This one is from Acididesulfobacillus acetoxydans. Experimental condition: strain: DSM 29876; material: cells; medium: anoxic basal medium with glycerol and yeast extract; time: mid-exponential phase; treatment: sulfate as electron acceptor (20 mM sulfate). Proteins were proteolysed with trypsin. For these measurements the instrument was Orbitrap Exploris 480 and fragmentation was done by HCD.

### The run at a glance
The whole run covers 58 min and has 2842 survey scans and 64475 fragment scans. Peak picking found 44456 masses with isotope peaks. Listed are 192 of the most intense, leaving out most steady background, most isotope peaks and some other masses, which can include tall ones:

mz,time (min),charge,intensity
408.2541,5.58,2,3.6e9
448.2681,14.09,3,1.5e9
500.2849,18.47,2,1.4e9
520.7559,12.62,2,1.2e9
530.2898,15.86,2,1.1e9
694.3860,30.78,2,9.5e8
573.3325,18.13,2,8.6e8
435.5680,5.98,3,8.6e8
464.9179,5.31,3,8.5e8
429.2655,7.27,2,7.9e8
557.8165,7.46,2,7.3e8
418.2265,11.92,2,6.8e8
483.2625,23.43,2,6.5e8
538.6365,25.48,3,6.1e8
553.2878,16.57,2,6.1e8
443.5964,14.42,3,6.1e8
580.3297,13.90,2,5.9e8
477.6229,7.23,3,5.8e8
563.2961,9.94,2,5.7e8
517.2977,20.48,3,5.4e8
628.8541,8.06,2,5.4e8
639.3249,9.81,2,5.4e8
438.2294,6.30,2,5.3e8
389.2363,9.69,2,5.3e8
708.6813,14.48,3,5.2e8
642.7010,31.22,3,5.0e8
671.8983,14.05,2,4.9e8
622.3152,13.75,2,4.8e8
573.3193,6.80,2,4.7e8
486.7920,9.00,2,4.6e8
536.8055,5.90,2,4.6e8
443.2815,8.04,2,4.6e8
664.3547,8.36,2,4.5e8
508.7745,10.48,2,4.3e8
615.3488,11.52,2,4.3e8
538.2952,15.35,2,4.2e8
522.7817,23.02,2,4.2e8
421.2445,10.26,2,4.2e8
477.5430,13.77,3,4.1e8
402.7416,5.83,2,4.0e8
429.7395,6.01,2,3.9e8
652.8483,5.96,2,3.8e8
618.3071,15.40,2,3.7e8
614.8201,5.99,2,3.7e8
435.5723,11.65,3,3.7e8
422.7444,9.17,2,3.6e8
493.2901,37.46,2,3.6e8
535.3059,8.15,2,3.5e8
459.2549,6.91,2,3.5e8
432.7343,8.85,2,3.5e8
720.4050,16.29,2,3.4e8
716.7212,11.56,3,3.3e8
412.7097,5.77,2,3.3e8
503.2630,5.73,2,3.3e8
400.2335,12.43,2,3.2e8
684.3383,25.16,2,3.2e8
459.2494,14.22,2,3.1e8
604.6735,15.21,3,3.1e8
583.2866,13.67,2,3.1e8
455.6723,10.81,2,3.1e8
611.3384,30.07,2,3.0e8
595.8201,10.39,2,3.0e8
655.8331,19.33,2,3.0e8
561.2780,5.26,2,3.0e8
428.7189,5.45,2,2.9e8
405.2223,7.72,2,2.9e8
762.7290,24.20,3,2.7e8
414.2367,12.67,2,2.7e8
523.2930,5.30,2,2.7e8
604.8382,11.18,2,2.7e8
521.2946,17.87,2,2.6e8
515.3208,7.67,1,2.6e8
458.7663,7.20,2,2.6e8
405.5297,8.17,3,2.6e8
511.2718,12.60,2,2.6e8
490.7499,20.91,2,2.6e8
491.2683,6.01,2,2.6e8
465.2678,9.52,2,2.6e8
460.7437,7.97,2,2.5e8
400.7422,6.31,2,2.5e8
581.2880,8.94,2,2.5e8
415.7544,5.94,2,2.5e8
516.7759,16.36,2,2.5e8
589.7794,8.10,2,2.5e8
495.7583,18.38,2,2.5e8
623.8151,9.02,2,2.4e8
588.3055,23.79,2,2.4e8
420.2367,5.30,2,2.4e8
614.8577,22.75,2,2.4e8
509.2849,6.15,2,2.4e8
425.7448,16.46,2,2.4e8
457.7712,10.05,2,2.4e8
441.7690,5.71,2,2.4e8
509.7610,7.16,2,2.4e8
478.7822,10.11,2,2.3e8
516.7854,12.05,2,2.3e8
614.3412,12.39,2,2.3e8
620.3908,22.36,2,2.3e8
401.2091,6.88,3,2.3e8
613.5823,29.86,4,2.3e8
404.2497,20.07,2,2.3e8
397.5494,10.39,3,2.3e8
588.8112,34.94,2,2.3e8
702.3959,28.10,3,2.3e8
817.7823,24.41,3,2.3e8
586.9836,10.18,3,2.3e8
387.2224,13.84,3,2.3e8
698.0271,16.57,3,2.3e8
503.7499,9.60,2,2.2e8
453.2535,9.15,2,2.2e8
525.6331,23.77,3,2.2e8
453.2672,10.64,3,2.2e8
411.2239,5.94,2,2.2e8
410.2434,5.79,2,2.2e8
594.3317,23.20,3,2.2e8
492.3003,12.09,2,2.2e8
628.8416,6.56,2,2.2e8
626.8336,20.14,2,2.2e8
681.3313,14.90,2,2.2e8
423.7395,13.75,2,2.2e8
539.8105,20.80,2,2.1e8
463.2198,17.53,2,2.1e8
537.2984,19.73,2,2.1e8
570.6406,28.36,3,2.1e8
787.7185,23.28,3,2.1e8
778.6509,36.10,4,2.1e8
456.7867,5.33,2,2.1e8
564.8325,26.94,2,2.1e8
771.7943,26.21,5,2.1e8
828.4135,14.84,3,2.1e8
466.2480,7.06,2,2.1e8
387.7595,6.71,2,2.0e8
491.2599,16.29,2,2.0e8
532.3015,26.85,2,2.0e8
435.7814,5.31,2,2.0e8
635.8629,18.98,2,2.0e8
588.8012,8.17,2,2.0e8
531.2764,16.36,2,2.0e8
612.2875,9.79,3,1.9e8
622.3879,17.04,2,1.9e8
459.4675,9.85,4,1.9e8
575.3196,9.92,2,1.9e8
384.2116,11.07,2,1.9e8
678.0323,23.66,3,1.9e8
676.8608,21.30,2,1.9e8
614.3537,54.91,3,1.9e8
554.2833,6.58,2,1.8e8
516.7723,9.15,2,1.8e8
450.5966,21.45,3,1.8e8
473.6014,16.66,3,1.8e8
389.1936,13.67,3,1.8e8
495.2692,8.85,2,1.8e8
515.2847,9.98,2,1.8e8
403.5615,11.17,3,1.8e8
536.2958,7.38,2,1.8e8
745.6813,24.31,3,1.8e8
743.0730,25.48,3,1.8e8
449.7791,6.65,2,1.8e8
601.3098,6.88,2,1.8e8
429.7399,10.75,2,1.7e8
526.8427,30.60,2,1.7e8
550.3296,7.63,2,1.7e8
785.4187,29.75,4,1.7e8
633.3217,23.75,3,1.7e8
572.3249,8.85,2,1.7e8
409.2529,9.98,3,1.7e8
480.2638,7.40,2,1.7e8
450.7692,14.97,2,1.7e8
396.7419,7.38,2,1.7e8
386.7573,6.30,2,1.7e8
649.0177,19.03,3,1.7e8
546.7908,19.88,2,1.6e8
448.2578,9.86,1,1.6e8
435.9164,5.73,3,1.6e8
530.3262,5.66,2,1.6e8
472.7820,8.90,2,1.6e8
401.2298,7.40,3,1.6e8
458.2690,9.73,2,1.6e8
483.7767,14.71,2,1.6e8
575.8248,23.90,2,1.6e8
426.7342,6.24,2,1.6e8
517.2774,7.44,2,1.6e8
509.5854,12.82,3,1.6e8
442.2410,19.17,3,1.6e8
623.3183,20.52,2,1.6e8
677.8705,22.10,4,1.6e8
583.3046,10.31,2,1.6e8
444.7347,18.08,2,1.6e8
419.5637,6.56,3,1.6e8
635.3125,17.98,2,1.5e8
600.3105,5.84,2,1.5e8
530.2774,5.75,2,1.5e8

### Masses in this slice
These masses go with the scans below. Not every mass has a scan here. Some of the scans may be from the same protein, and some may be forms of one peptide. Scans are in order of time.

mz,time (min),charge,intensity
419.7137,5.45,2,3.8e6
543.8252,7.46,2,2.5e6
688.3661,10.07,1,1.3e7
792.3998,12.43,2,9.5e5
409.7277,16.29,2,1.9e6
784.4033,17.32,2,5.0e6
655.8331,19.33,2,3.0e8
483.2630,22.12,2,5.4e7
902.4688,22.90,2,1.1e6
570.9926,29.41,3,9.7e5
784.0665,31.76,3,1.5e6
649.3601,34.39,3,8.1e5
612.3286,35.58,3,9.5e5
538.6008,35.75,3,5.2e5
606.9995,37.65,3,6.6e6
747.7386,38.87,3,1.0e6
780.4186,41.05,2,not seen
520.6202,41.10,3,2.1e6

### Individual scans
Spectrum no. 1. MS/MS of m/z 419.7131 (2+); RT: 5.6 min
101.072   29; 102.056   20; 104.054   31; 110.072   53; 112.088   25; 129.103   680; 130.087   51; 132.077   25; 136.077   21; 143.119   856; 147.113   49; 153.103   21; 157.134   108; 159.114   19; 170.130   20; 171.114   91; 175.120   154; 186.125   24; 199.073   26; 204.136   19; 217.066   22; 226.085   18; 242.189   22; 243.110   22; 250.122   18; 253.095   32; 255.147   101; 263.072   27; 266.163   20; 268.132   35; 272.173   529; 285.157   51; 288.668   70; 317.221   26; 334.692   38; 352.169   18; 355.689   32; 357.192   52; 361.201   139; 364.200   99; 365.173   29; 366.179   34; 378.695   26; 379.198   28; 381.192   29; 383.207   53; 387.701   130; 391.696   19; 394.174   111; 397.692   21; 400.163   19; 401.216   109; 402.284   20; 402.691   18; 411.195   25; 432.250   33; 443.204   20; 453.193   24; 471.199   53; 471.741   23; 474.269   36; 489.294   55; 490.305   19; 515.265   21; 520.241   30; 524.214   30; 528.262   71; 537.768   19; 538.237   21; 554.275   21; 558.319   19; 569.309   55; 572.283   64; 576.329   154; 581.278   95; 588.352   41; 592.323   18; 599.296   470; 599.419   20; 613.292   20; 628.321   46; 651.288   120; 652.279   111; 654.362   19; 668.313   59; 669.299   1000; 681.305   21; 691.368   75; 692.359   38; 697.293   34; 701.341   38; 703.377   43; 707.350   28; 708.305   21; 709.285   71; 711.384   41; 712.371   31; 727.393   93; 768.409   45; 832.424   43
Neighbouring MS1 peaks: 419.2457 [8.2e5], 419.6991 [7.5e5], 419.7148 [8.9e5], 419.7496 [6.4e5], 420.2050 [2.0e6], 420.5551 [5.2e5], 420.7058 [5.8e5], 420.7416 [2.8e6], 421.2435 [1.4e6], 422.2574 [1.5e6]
Peak labels: no assignments
Putative peptide: no peptide assigned

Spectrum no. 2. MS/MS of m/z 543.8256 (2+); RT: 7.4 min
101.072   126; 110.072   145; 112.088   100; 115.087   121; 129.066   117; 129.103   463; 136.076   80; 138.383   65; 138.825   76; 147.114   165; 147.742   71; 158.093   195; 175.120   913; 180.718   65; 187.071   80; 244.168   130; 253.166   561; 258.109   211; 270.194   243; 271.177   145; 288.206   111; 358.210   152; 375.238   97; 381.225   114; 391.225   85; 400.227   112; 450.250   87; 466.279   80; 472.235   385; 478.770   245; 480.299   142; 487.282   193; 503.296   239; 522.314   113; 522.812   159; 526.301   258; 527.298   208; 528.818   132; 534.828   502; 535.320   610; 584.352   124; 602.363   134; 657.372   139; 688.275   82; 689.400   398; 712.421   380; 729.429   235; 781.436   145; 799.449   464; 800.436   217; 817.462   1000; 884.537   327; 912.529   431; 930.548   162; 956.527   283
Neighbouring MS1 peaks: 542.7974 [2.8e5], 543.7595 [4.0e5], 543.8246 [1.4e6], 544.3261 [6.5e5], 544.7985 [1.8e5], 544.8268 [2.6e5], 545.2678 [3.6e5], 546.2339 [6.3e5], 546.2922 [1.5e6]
Peak labels: 175.120 [y1+]; 288.206 [y2+]; 375.238 [y3+]; 503.296 [y4+]; 602.363 [y5+]; 689.400 [y6+]; 817.462 [y7+]; 487.282 [y8++]; 270.194 [b2+]; 584.352 [b5+]; 712.421 [b6+]; 799.449 [b7+]; 400.227 [b7++]; 912.529 [b8+]; 158.093 [y1-NH3+]; 271.177 [y2-NH3+]; 358.210 [y3-NH3+]; 800.436 [y7-NH3+]; 956.527 [y8-NH3+]; 478.770 [y8-NH3++]; 253.166 [b2-NH3+]; 381.225 [b3-NH3+]; 781.436 [b7-H2O+]; 391.225 [b7-H2O++]; 884.537 [a8+]; 534.828 [p-H2O++]; 535.320 [p-NH3++]; 101.072 [imm. Q]; 112.088 [imm. R-NH3]
Putative peptide: LRQSVQSLR
Conf.: 99%
Source protein: NlpC/P60 family (DEACI_1563, A0A8S0W3F5)

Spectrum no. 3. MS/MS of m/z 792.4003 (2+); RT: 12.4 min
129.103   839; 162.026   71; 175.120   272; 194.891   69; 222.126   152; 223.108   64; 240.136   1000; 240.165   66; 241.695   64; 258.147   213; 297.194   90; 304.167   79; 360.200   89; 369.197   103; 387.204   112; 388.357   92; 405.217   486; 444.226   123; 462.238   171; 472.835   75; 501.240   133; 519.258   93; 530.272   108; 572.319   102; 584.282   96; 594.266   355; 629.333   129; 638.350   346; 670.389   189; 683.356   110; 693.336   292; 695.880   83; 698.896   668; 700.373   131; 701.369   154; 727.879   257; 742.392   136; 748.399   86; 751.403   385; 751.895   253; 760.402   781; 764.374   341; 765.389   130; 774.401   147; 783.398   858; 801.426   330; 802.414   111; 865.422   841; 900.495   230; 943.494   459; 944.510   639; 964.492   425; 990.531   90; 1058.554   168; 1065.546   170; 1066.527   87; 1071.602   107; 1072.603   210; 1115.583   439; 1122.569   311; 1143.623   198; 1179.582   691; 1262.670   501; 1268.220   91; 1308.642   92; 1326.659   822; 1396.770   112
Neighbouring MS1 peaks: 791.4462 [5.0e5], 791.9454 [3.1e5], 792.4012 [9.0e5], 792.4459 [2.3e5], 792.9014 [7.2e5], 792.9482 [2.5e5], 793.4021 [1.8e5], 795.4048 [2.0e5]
Peak labels: 175.120 [y1+]; 360.200 [y4+]; 594.266 [y6+]; 693.336 [y7+]; 764.374 [y8+]; 865.422 [y9+]; 964.492 [y10+]; 1065.546 [y11+]; 1122.569 [y12+]; 1179.582 [y13+]; 1326.659 [y14+]; 727.879 [y15++]; 258.147 [b2+]; 405.217 [b3+]; 462.238 [b4+]; 519.258 [b5+]; 990.531 [b10+]; 700.373 [y8-CH4SO+]; 801.426 [y9-CH4SO+]; 900.495 [y10-CH4SO+]; 1115.583 [y13-CH4SO+]; 1308.642 [y14-H2O+]; 695.880 [y15-CH4SO++]; 240.136 [b2-H2O+]; 387.204 [b3-H2O+]; 444.226 [b4-H2O+]; 501.240 [b5-H2O+]; 701.369 [b7-H2O+]; 802.414 [b8-H2O+]; 530.272 [b11-H2O++]; 760.402 [p-CH4SO++]; 783.398 [p-H2O++]
Putative peptide: EKFGGTVTAVSM(ox)GGAR
Conf.: 99%
Source protein: Electron transfer flavoprotein subunit beta (DEACI_0459, A0A8S0X370)

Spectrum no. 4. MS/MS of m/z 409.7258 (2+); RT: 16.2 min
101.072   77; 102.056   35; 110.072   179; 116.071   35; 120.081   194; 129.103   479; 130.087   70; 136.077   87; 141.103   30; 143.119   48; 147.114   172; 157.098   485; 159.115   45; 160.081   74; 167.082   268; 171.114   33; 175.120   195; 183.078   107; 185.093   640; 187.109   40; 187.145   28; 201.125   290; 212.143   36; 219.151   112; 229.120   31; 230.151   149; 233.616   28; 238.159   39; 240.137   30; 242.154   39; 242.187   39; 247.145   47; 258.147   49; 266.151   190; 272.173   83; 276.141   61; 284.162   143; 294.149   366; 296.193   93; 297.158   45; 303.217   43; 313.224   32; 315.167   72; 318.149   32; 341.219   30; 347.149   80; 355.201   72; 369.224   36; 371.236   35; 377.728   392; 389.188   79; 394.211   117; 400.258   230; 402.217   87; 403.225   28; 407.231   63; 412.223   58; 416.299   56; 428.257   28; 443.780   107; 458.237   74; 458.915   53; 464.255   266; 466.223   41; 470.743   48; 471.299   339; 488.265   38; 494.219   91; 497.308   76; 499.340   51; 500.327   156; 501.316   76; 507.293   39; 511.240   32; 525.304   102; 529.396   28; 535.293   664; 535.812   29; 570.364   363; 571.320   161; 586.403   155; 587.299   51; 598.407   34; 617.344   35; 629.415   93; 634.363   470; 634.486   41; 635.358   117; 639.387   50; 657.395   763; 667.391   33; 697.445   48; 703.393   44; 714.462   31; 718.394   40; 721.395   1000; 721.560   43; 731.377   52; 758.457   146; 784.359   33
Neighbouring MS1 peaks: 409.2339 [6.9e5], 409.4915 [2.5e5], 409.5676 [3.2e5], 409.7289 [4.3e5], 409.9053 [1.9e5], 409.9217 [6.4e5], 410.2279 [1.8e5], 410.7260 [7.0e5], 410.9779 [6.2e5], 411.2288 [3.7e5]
Peak labels: 147.114 [y1+]; 294.149 [y2+]; 407.231 [y3+]; 464.255 [y4+]; 535.293 [y5+]; 634.363 [y6+]; 721.395 [y7+]; 185.093 [b2+]; 284.162 [b3+]; 355.201 [b4+]; 412.223 [b5+]; 525.304 [b6+]; 129.103 [y1-H2O+]; 130.087 [y1-NH3+]; 230.151 [y2-CH4SO+]; 276.141 [y2-H2O+]; 400.258 [y4-CH4SO+]; 471.299 [y5-CH4SO+]; 570.364 [y6-CH4SO+]; 657.395 [y7-CH4SO+]; 167.082 [b2-H2O+]; 266.151 [b3-H2O+]; 394.211 [b5-H2O+]; 507.293 [b6-H2O+]; 157.098 [a2+]; 497.308 [a6+]; 377.728 [p-CH4SO++]; 143.119 [int(VA-CO)]; 159.115 [int(SV-CO)]; 171.114 [int(VA)]; 187.109 [int(SV)]; 240.137 [int(SVA-H2O)]; 258.147 [int(SVA)]; 315.167 [int(SVAG)]; 318.149 [int(GIM(ox))]; 341.219 [int(VAGI)]; 389.188 [int(AGIM(ox))]
Putative peptide: PSVAGIM(ox)K
Conf.: 99%
Source protein: Electron transfer flavoprotein subunit beta (DEACI_0459, A0A8S0X370)

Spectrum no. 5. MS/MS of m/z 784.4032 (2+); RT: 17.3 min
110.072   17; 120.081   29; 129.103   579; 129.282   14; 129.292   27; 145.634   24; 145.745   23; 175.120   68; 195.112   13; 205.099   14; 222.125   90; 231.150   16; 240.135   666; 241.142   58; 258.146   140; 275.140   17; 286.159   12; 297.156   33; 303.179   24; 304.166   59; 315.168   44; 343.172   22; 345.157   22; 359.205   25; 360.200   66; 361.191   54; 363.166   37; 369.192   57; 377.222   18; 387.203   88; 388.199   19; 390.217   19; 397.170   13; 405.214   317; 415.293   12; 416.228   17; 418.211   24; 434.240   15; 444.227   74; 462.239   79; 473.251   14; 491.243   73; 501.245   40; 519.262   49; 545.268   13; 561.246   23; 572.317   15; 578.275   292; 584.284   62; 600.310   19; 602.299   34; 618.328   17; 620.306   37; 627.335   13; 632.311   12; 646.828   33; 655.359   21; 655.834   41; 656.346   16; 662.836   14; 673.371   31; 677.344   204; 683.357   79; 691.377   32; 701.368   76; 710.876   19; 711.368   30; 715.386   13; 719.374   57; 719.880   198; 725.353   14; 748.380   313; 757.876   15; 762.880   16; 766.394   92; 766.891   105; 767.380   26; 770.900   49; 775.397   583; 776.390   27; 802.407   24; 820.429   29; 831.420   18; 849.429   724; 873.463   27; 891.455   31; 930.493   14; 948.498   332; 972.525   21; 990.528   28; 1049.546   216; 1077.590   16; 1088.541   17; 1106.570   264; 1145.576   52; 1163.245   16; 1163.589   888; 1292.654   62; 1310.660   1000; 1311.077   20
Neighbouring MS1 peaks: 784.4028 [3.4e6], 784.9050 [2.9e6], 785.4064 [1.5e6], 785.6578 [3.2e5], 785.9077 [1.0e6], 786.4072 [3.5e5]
Against scan 3, this peptide measures about 15.99 Da lighter. The peaks in common include scan 3's b2+, b3+, b4+, b5+, b10+, y1+ and y4+. Moved by the same mass: that scan's y6+ to 578.275, y7+ to 677.344, y8+ to 748.380, y9+ to 849.429, y10+ to 948.498.
Peak labels: 175.120 [y1+]; 303.179 [y3+]; 360.200 [y4+]; 491.243 [y5+]; 578.275 [y6+]; 677.344 [y7+]; 748.380 [y8+]; 849.429 [y9+]; 948.498 [y10+]; 1049.546 [y11+]; 1106.570 [y12+]; 1163.589 [y13+]; 1310.660 [y14+]; 655.834 [y14++]; 719.880 [y15++]; 258.146 [b2+]; 405.214 [b3+]; 462.239 [b4+]; 519.262 [b5+]; 620.306 [b6+]; 719.374 [b7+]; 820.429 [b8+]; 891.455 [b9+]; 990.528 [b10+]; 343.172 [y4-NH3+]; 561.246 [y6-NH3+]; 831.420 [y9-H2O+]; 930.493 [y10-H2O+]; 545.268 [y12-NH3++]; 1145.576 [y13-H2O+]; 1292.654 [y14-H2O+]; 646.828 [y14-H2O++]; 710.876 [y15-H2O++]; 711.368 [y15-NH3++]; 240.135 [b2-H2O+]; 387.203 [b3-H2O+]; 444.227 [b4-H2O+]; 501.245 [b5-H2O+]; 602.299 [b6-H2O+]; 701.368 [b7-H2O+]; 802.407 [b8-H2O+]; 972.525 [b10-H2O+]; 377.222 [a3+]; 434.240 [a4+]; 691.377 [a7+]; 775.397 [p-H2O++]; 205.099 [int(FG)]; 315.168 [int(GGTV)]; 363.166 [int(FGGT)]; 390.217 [int(KFGG)]; 120.081 [imm. F]
Putative peptide: EKFGGTVTAVSMGGAR
Conf.: 99%
Source protein: Electron transfer flavoprotein subunit beta (DEACI_0459, A0A8S0X370)

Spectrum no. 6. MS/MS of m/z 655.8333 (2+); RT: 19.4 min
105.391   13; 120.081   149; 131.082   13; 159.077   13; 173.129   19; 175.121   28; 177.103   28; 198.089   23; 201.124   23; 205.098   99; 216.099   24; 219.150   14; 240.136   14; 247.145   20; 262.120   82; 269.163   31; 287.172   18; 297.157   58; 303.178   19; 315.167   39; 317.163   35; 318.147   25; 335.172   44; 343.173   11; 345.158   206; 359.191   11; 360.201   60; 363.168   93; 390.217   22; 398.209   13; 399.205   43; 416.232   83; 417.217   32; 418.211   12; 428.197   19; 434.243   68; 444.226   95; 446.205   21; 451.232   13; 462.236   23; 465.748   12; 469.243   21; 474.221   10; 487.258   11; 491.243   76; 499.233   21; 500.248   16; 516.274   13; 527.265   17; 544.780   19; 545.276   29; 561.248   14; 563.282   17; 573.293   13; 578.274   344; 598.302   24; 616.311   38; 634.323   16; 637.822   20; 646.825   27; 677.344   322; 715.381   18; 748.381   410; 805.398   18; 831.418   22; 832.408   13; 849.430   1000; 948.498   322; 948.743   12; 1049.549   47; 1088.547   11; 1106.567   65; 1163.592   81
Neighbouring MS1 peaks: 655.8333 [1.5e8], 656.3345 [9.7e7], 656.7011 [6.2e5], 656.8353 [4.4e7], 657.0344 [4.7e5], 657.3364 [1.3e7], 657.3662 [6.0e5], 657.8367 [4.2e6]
Relative to scan 5, the neutral mass is about 257.14 Da lighter. The peaks in common include scan 5's y6+, y7+, y8+, y9+, y10+, y11+, y12+ and y13+. Moved by the same mass: scan 5's b4+ to 205.098 (b2+ here), b5+ to 262.120 (b3+ here), b6+ to 363.168 (b4+ here), b7+ to 462.236 (b5+ here), b8+ to 563.282 (b6+ here).
Peak labels: 175.121 [y1+]; 303.178 [y3+]; 360.201 [y4+]; 491.243 [y5+]; 578.274 [y6+]; 677.344 [y7+]; 748.381 [y8+]; 849.430 [y9+]; 948.498 [y10+]; 1049.549 [y11+]; 1106.567 [y12+]; 1163.592 [y13+]; 205.098 [b2+]; 262.120 [b3+]; 363.168 [b4+]; 462.236 [b5+]; 563.282 [b6+]; 634.323 [b7+]; 343.173 [y4-NH3+]; 561.248 [y6-NH3+]; 831.418 [y9-H2O+]; 832.408 [y9-NH3+]; 465.748 [y10-H2O++]; 516.274 [y11-H2O++]; 544.780 [y12-H2O++]; 573.293 [y13-H2O++]; 345.158 [b4-H2O+]; 444.226 [b5-H2O+]; 545.276 [b6-H2O+]; 616.311 [b7-H2O+]; 715.381 [b8-H2O+]; 177.103 [a2+]; 335.172 [a4+]; 434.243 [a5+]; 646.825 [p-H2O++]; 131.082 [int(GT-CO)]; 159.077 [int(GT)]; 173.129 [int(TV-CO)]; 198.089 [int(GGT-H2O)]; 201.124 [int(TV)]; 216.099 [int(GGT)]; 315.167 [int(GGTV)]; 359.191 [int(GTVT)]; 120.081 [imm. F]
Putative peptide: FGGTVTAVSMGGAR
Conf.: 99%
Source protein: Electron transfer flavoprotein subunit beta (DEACI_0459, A0A8S0X370)

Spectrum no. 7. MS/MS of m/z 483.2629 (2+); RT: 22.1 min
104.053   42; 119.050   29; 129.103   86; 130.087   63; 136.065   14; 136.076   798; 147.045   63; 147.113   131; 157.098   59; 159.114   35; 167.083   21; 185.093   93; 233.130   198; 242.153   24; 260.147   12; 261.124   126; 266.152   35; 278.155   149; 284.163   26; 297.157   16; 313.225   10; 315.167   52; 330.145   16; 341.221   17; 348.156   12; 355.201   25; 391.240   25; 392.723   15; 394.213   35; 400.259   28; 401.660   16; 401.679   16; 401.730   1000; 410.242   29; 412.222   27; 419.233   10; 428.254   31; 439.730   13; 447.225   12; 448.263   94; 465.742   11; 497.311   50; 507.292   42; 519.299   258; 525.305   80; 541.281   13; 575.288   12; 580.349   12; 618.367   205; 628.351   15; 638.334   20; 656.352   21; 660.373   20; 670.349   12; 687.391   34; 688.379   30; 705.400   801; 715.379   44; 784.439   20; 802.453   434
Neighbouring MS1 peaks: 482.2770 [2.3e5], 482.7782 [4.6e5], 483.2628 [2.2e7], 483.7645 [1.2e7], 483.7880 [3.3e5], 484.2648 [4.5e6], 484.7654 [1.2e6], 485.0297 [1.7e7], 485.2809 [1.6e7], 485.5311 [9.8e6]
Peak labels: 147.113 [y1+]; 278.155 [y2+]; 391.240 [y3+]; 448.263 [y4+]; 519.299 [y5+]; 618.367 [y6+]; 705.400 [y7+]; 802.453 [y8+]; 401.730 [y8++]; 261.124 [b2+]; 348.156 [b3+]; 447.225 [b4+]; 575.288 [b6+]; 129.103 [y1-H2O+]; 130.087 [y1-NH3+]; 687.391 [y7-H2O+]; 784.439 [y8-H2O+]; 392.723 [y8-H2O++]; 330.145 [b3-H2O+]; 233.130 [a2+]; 419.233 [a4+]; 157.098 [int(PS-CO)]; 167.083 [int(PS-H2O)]; 185.093 [int(PS)]; 242.153 [int(AGI)]; 266.152 [int(PSV-H2O)]; 284.163 [int(PSV)]; 315.167 [int(SVAG)]; 341.221 [int(VAGI)]; 355.201 [int(PSVA)]; 412.222 [int(PSVAG)]; 525.305 [int(PSVAGI)]; 104.053 [imm. M]; 136.076 [imm. Y]
Putative peptide: YPSVAGIMK
Conf.: 99%
Source protein: Electron transfer flavoprotein subunit beta (DEACI_0459, A0A8S0X370)

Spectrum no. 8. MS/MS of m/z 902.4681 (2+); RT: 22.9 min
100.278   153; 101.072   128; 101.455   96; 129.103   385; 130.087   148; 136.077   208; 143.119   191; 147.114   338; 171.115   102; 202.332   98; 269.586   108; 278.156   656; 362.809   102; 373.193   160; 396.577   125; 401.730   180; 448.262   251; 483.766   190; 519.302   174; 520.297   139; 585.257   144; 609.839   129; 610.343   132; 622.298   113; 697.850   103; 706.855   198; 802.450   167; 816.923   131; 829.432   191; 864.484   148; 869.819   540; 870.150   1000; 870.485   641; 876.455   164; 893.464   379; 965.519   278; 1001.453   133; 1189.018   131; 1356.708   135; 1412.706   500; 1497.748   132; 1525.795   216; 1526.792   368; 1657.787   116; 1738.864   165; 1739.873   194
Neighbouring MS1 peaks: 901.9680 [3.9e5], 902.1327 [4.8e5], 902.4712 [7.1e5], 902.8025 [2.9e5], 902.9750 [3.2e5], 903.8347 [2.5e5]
Peak labels: 147.114 [y1+]; 278.156 [y2+]; 448.262 [y4+]; 519.302 [y5+]; 802.450 [y8+]; 401.730 [y8++]; 965.519 [y9+]; 609.839 [y11++]; 816.923 [y15++]; 171.115 [b2+]; 585.257 [b6+]; 1412.706 [b14+]; 706.855 [b14++]; 1525.795 [b15+]; 129.103 [y1-H2O+]; 130.087 [y1-NH3+]; 697.850 [b14-H2O++]; 143.119 [a2+]; 893.464 [p-NH3++]; 373.193 [int(AGIM)]; 136.077 [imm. Y]; 610.343 [y11++ 13C]; 1526.792 [b15+ 13C]
Putative peptide: GINGNEPRYPSVAGIMK selected as M+1
Conf.: 99%
Source protein: Electron transfer flavoprotein subunit beta (DEACI_0459, A0A8S0X370)

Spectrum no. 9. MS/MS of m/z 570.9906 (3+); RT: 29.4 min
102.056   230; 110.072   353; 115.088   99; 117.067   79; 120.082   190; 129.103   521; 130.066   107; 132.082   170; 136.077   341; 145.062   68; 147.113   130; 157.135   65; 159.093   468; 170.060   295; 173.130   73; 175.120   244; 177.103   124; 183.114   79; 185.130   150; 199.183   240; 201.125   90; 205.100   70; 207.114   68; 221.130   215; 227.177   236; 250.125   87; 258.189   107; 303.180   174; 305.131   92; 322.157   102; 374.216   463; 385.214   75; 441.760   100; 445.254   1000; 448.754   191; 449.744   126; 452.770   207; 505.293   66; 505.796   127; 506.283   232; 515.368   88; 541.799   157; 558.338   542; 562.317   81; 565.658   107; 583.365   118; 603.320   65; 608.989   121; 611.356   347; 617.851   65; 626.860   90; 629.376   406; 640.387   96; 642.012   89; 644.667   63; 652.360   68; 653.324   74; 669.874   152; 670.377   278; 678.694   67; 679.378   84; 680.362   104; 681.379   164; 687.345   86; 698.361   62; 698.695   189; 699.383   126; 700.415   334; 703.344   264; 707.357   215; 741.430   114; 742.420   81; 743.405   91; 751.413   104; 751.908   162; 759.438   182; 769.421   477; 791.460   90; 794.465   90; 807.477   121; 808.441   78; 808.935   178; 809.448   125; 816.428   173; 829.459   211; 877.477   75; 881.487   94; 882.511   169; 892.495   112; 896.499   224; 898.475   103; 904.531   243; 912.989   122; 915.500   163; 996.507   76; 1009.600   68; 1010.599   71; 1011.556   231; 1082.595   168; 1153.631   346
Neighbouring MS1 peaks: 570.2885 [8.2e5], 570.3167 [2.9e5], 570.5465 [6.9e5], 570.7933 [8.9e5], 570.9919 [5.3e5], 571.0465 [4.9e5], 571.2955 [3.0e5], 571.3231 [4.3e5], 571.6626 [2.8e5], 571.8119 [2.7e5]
Peak labels: 175.120 [y1+]; 303.180 [y3+]; 374.216 [y4+]; 445.254 [y5+]; 558.338 [y6+]; 629.376 [y7+]; 700.415 [y8+]; 829.459 [y9+]; 227.177 [b2+]; 640.387 [b5+]; 769.421 [b6+]; 385.214 [b6++]; 882.511 [b7+]; 441.760 [b7++]; 1011.556 [b8+]; 506.283 [b8++]; 1082.595 [b9+]; 541.799 [b9++]; 1153.631 [b10+]; 751.413 [b6-H2O+]; 199.183 [a2+]; 741.430 [a6+]; 102.056 [imm. E]
Putative peptide: LIREQELEAALAAAGR
Conf.: 99%
Source protein: NlpC/P60 family (DEACI_1563, A0A8S0W3F5)

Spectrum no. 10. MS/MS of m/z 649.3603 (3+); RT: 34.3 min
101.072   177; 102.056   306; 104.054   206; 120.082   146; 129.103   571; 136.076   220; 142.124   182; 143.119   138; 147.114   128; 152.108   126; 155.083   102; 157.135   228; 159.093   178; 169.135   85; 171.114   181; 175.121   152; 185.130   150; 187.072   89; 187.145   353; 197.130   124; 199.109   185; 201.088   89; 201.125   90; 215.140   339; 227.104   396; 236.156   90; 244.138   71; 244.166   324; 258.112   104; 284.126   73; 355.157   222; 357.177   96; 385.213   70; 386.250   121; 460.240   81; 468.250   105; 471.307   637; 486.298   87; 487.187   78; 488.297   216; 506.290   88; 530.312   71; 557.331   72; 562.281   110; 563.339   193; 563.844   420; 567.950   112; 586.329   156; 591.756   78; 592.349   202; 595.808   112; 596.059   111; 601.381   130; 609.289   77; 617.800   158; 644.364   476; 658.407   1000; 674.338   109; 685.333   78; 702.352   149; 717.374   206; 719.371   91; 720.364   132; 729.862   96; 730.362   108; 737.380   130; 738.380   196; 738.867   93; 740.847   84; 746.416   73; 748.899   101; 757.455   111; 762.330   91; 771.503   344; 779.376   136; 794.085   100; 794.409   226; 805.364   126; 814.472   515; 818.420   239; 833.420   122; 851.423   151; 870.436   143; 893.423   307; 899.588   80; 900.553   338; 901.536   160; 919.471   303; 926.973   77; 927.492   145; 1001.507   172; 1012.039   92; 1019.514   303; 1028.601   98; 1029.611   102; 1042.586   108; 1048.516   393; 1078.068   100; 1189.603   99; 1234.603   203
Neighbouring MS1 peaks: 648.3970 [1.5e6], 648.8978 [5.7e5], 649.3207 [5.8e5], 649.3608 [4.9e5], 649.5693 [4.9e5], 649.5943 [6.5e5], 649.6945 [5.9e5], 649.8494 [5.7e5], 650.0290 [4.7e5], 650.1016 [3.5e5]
Peak labels: 147.114 [y1+]; 244.166 [y2+]; 486.298 [y4+]; 557.331 [y5+]; 644.364 [y6+]; 757.455 [y7+]; 814.472 [y8+]; 1042.586 [y10+]; 720.364 [b6+]; 1019.514 [b9+]; 1189.603 [b11+]; 129.103 [y1-H2O+]; 702.352 [b6-H2O+]; 1001.507 [b9-H2O+]; 102.056 [a1+]; 215.140 [a2+]; 104.054 [imm. M]
Putative peptide: ELKTM(ox)TLADLGLSALEPK
Conf.: 99%
Source protein: Electron transfer flavoprotein subunit beta (DEACI_0459, A0A8S0X370)
Likely co-fragmented peptide: YKGLGEMNPEQLWETTMDPAKR, charge 4, m/z 649.32; its peaks: 175.121 [y1+]; 471.307 [y4+]; 717.374 [y6+]; 779.376 [b7+]; 818.420 [y7+]; 893.423 [b8+]; 919.471 [y8+]; 1048.516 [y9+]; 1234.603 [y10+]

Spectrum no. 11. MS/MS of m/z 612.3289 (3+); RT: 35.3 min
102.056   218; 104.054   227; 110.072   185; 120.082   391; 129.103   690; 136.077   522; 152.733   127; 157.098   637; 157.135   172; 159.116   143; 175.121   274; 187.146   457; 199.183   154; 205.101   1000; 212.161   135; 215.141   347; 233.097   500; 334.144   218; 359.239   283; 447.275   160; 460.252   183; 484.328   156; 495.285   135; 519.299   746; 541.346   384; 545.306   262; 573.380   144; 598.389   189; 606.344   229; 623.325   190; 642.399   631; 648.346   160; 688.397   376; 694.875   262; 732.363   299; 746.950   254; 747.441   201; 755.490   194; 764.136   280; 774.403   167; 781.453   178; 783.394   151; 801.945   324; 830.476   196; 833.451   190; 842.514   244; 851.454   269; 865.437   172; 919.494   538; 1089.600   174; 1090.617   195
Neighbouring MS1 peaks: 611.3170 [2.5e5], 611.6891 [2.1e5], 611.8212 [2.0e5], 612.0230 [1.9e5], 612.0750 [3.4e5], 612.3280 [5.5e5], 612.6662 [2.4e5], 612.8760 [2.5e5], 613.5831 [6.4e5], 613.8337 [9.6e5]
Peak labels: 519.299 [y4+]; 648.346 [y5+]; 919.494 [y8+]; 460.252 [y8++]; 1089.600 [y10+]; 545.306 [y10++]; 694.875 [y13++]; 801.945 [y15++]; 233.097 [b2+]; 334.144 [b3+]; 129.103 [y1-H2O+]; 205.101 [a2+]; 102.056 [imm. E]; 104.054 [imm. M]
Putative peptide: TMTLADLGLSALEPKM(ox)K
Conf.: 90%
Source protein: Electron transfer flavoprotein subunit beta (DEACI_0459, A0A8S0X370)
Likely co-fragmented peptide: LKSVGILPKELAENLSITGPVLR, charge 4, m/z 612.62; its peaks: 175.121 [y1+]; 484.328 [y4+]; 541.346 [y5+]; 642.399 [y6+]; 842.514 [y8+]

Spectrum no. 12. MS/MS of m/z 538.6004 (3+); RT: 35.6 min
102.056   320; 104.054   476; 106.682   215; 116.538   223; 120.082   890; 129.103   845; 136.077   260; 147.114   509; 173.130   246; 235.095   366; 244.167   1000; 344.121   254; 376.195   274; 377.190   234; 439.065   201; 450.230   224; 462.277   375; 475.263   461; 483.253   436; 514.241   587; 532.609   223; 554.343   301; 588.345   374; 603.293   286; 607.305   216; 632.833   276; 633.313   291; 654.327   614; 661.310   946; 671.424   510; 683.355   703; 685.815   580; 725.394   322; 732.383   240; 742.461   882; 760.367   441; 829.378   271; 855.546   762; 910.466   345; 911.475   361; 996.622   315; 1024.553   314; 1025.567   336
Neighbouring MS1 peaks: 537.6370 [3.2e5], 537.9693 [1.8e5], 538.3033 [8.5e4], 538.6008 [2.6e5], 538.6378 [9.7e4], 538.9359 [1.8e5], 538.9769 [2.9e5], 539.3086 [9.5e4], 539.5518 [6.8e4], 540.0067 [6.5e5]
Peak labels: 147.114 [y1+]; 244.167 [y2+]; 483.253 [y9++]; 632.833 [y12++]; 683.355 [y13++]; 129.103 [y1-H2O+]; 104.054 [imm. M]
Putative peptide: TM(ox)TLADLGLSALEPK with a calcium ion in place of two protons (+37.947 Da); the site is not settled
Conf.: 40%
Other contenders: something else (prob. 60%)
Source protein: Electron transfer flavoprotein subunit beta (DEACI_0459, A0A8S0X370), if the peptide is right

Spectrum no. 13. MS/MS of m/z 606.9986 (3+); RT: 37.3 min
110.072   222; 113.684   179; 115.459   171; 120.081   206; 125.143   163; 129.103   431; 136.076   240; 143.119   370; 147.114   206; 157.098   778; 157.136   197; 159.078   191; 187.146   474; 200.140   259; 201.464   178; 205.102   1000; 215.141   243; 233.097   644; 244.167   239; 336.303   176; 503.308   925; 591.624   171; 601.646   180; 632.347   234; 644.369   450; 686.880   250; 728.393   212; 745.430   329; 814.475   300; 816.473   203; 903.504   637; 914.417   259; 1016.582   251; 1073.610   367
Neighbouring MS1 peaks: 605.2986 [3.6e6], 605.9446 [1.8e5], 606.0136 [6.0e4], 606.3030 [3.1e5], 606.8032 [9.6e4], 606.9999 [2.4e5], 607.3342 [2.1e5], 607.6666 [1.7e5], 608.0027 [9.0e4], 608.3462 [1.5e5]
Relative to scan 11, this peptide measures about 15.99 Da lighter. Recurring here: scan 11's b2+. Moved by the same mass, divided by the ion's charge: scan 11's y4+ to 503.308, y5+ to 632.347, y8+ to 903.504, y10+ to 1073.610, y13++ to 686.880.
Peak labels: 147.114 [y1+]; 503.308 [y4+]; 632.347 [y5+]; 745.430 [y6+]; 816.473 [y7+]; 903.504 [y8+]; 1016.582 [y9+]; 1073.610 [y10+]; 686.880 [y13++]; 233.097 [b2+]; 129.103 [y1-H2O+]; 205.102 [a2+]; 159.078 [int(SA)]; 187.146 [int(TL-CO)]; 215.141 [int(TL)]
Putative peptide: TMTLADLGLSALEPKMK
Conf.: 99%
Source protein: Electron transfer flavoprotein subunit beta (DEACI_0459, A0A8S0X370)

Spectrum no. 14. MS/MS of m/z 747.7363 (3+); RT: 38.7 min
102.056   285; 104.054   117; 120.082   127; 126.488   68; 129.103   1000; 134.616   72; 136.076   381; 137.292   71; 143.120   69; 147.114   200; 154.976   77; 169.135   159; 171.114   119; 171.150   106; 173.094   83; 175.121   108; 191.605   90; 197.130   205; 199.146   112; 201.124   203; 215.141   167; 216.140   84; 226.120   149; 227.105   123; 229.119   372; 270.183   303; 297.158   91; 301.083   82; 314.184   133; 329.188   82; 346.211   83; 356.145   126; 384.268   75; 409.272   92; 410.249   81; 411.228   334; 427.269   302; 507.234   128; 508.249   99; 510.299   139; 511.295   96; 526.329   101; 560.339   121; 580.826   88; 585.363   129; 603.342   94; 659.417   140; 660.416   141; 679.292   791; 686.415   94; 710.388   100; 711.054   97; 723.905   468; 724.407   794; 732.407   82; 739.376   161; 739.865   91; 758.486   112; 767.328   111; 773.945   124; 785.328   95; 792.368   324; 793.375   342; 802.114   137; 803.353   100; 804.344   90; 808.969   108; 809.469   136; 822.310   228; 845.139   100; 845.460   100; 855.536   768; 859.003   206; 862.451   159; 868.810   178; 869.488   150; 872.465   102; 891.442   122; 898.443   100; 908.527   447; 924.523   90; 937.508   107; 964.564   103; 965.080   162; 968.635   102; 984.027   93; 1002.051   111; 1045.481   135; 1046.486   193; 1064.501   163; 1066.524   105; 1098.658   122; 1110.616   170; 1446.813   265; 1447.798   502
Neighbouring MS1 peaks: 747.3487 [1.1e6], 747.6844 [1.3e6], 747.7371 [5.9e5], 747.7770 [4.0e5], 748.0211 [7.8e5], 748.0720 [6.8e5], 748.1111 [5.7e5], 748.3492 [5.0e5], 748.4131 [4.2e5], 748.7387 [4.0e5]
Peak labels: 147.114 [y1+]; 346.211 [y3+]; 560.339 [y5+]; 659.417 [y6+]; 758.486 [y7+]; 855.536 [y8+]; 968.635 [y9+]; 803.353 [b8+]; 1045.481 [b10+]; 129.103 [y1-H2O+]; 329.188 [y3-NH3+]; 785.328 [b8-H2O+]; 102.056 [a1+]; 215.141 [a2+]
Putative peptide: EIDGGTETLEVELPVVLTAQK
Conf.: 90%
Source protein: Electron transfer flavoprotein subunit beta (DEACI_0459, A0A8S0X370)
Likely co-fragmented peptide: ANKIVVAVPGGLKDFFPEIVK, charge 3, m/z 747.78; its peaks: 314.184 [b3+]; 427.269 [b4+]; 585.363 [y5+]; 1446.813 [y13+]

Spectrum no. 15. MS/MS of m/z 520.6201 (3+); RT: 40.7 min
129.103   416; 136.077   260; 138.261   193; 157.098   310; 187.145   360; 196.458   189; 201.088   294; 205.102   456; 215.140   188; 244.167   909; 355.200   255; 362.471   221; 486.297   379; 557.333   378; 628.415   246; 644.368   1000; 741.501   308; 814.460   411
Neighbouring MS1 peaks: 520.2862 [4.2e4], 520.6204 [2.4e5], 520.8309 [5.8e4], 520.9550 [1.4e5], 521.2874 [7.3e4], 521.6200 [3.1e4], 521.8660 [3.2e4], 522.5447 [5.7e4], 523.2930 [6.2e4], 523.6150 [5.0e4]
Relative to scan 13, this peptide measures about 259.14 Da lighter. Moved by the same mass: scan 13's y4+ to 244.167 (y2+ here), y6+ to 486.297 (y4+ here), y7+ to 557.333 (y5+ here), y8+ to 644.368 (y6+ here).
Peak labels: 244.167 [y2+]; 486.297 [y4+]; 557.333 [y5+]; 644.368 [y6+]; 129.103 [y1-H2O+]; 355.200 [y3-H2O+]; 205.102 [a2+]; 187.145 [int(TL-CO)]; 215.140 [int(TL)]
Putative peptide: TMTLADLGLSALEPK
Conf.: 90%
Source protein: Electron transfer flavoprotein subunit beta (DEACI_0459, A0A8S0X370)

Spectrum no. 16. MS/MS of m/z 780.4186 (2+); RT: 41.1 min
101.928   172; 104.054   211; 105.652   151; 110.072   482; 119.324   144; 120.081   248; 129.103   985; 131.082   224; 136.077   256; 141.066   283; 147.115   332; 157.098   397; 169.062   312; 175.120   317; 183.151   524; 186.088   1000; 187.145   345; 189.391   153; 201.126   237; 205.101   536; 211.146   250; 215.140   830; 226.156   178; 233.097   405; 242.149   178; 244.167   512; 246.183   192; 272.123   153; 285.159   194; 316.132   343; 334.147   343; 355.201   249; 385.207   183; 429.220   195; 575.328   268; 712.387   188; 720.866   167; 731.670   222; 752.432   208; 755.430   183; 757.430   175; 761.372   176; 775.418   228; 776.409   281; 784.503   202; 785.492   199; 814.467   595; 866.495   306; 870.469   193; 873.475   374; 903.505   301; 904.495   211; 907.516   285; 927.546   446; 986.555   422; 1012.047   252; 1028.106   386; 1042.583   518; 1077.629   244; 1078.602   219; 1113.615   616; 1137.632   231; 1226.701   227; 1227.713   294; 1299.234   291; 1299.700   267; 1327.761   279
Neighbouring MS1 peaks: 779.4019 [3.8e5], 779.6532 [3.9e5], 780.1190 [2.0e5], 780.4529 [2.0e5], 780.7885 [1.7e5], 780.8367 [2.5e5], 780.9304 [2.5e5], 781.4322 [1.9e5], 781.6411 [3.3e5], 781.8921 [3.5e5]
Compared with scan 13, the neutral mass is about 259.15 Da lighter. The peaks in common include that scan's b2+ and y1+. Shifted by that mass: scan 13's y10+ to 814.467 (y8+ here).
Peak labels: 147.115 [y1+]; 244.167 [y2+]; 814.467 [y8+]; 927.546 [y9+]; 1042.583 [y10+]; 1113.615 [y11+]; 1226.701 [y12+]; 1327.761 [y13+]; 233.097 [b2+]; 334.147 [b3+]; 129.103 [y1-H2O+]; 226.156 [y2-H2O+]; 355.201 [y3-H2O+]; 316.132 [b3-H2O+]; 429.220 [b4-H2O+]; 205.101 [a2+]; 104.054 [imm. M]; 1227.713 [y12+ 13C]
Putative peptide: TMTLADLGLSALEPK
Conf.: 90%
Source protein: Electron transfer flavoprotein subunit beta (DEACI_0459, A0A8S0X370)

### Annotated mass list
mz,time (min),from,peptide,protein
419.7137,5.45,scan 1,unlabelled,-
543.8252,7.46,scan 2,LRQSVQSLR,NlpC/P60 family (A0A8S0W3F5)
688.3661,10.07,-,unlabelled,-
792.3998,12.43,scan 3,EKFGGTVTAVSM(ox)GGAR,Electron transfer flavoprotein subunit beta (A0A8S0X370)
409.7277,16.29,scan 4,PSVAGIM(ox)K,Electron transfer flavoprotein subunit beta (A0A8S0X370)
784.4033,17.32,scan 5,EKFGGTVTAVSMGGAR,Electron transfer flavoprotein subunit beta (A0A8S0X370)
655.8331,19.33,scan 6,FGGTVTAVSMGGAR,Electron transfer flavoprotein subunit beta (A0A8S0X370)
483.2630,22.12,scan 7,YPSVAGIMK,Electron transfer flavoprotein subunit beta (A0A8S0X370)
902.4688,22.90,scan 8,GINGNEPRYPSVAGIMK selected as M+1,Electron transfer flavoprotein subunit beta (A0A8S0X370)
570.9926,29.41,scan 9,LIREQELEAALAAAGR,NlpC/P60 family (A0A8S0W3F5)
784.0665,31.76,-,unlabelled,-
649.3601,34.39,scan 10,ELKTM(ox)TLADLGLSALEPK,Electron transfer flavoprotein subunit beta (A0A8S0X370)
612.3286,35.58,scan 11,TMTLADLGLSALEPKM(ox)K,Electron transfer flavoprotein subunit beta (A0A8S0X370)
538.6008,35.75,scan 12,TM(ox)TLADLGLSALEPK with a calcium ion in place of two protons (+37.947 Da) (unlocalised) (only a guess),"Electron transfer flavoprotein subunit beta (A0A8S0X370), if the peptide is right"
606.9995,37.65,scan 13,TMTLADLGLSALEPKMK,Electron transfer flavoprotein subunit beta (A0A8S0X370)
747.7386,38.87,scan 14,EIDGGTETLEVELPVVLTAQK,Electron transfer flavoprotein subunit beta (A0A8S0X370)
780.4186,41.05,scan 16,TMTLADLGLSALEPK,Electron transfer flavoprotein subunit beta (A0A8S0X370)
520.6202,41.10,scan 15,TMTLADLGLSALEPK,Electron transfer flavoprotein subunit beta (A0A8S0X370)

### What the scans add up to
- Scans 2 and 9: 2 peptides of NlpC/P60 family (DEACI_1563, A0A8S0W3F5). These scans cover residues 89-97 and 257-272 of its 414 residues.
- Scans 3, 4, 5, 6, 7, 8, 10, 11, 13, 14, 15 and 16: 9 peptides of Electron transfer flavoprotein subunit beta (DEACI_0459, A0A8S0X370). These scans cover residues 50-65, 158-195 and 200-219 of its 257 residues. Scan 12 may belong here too.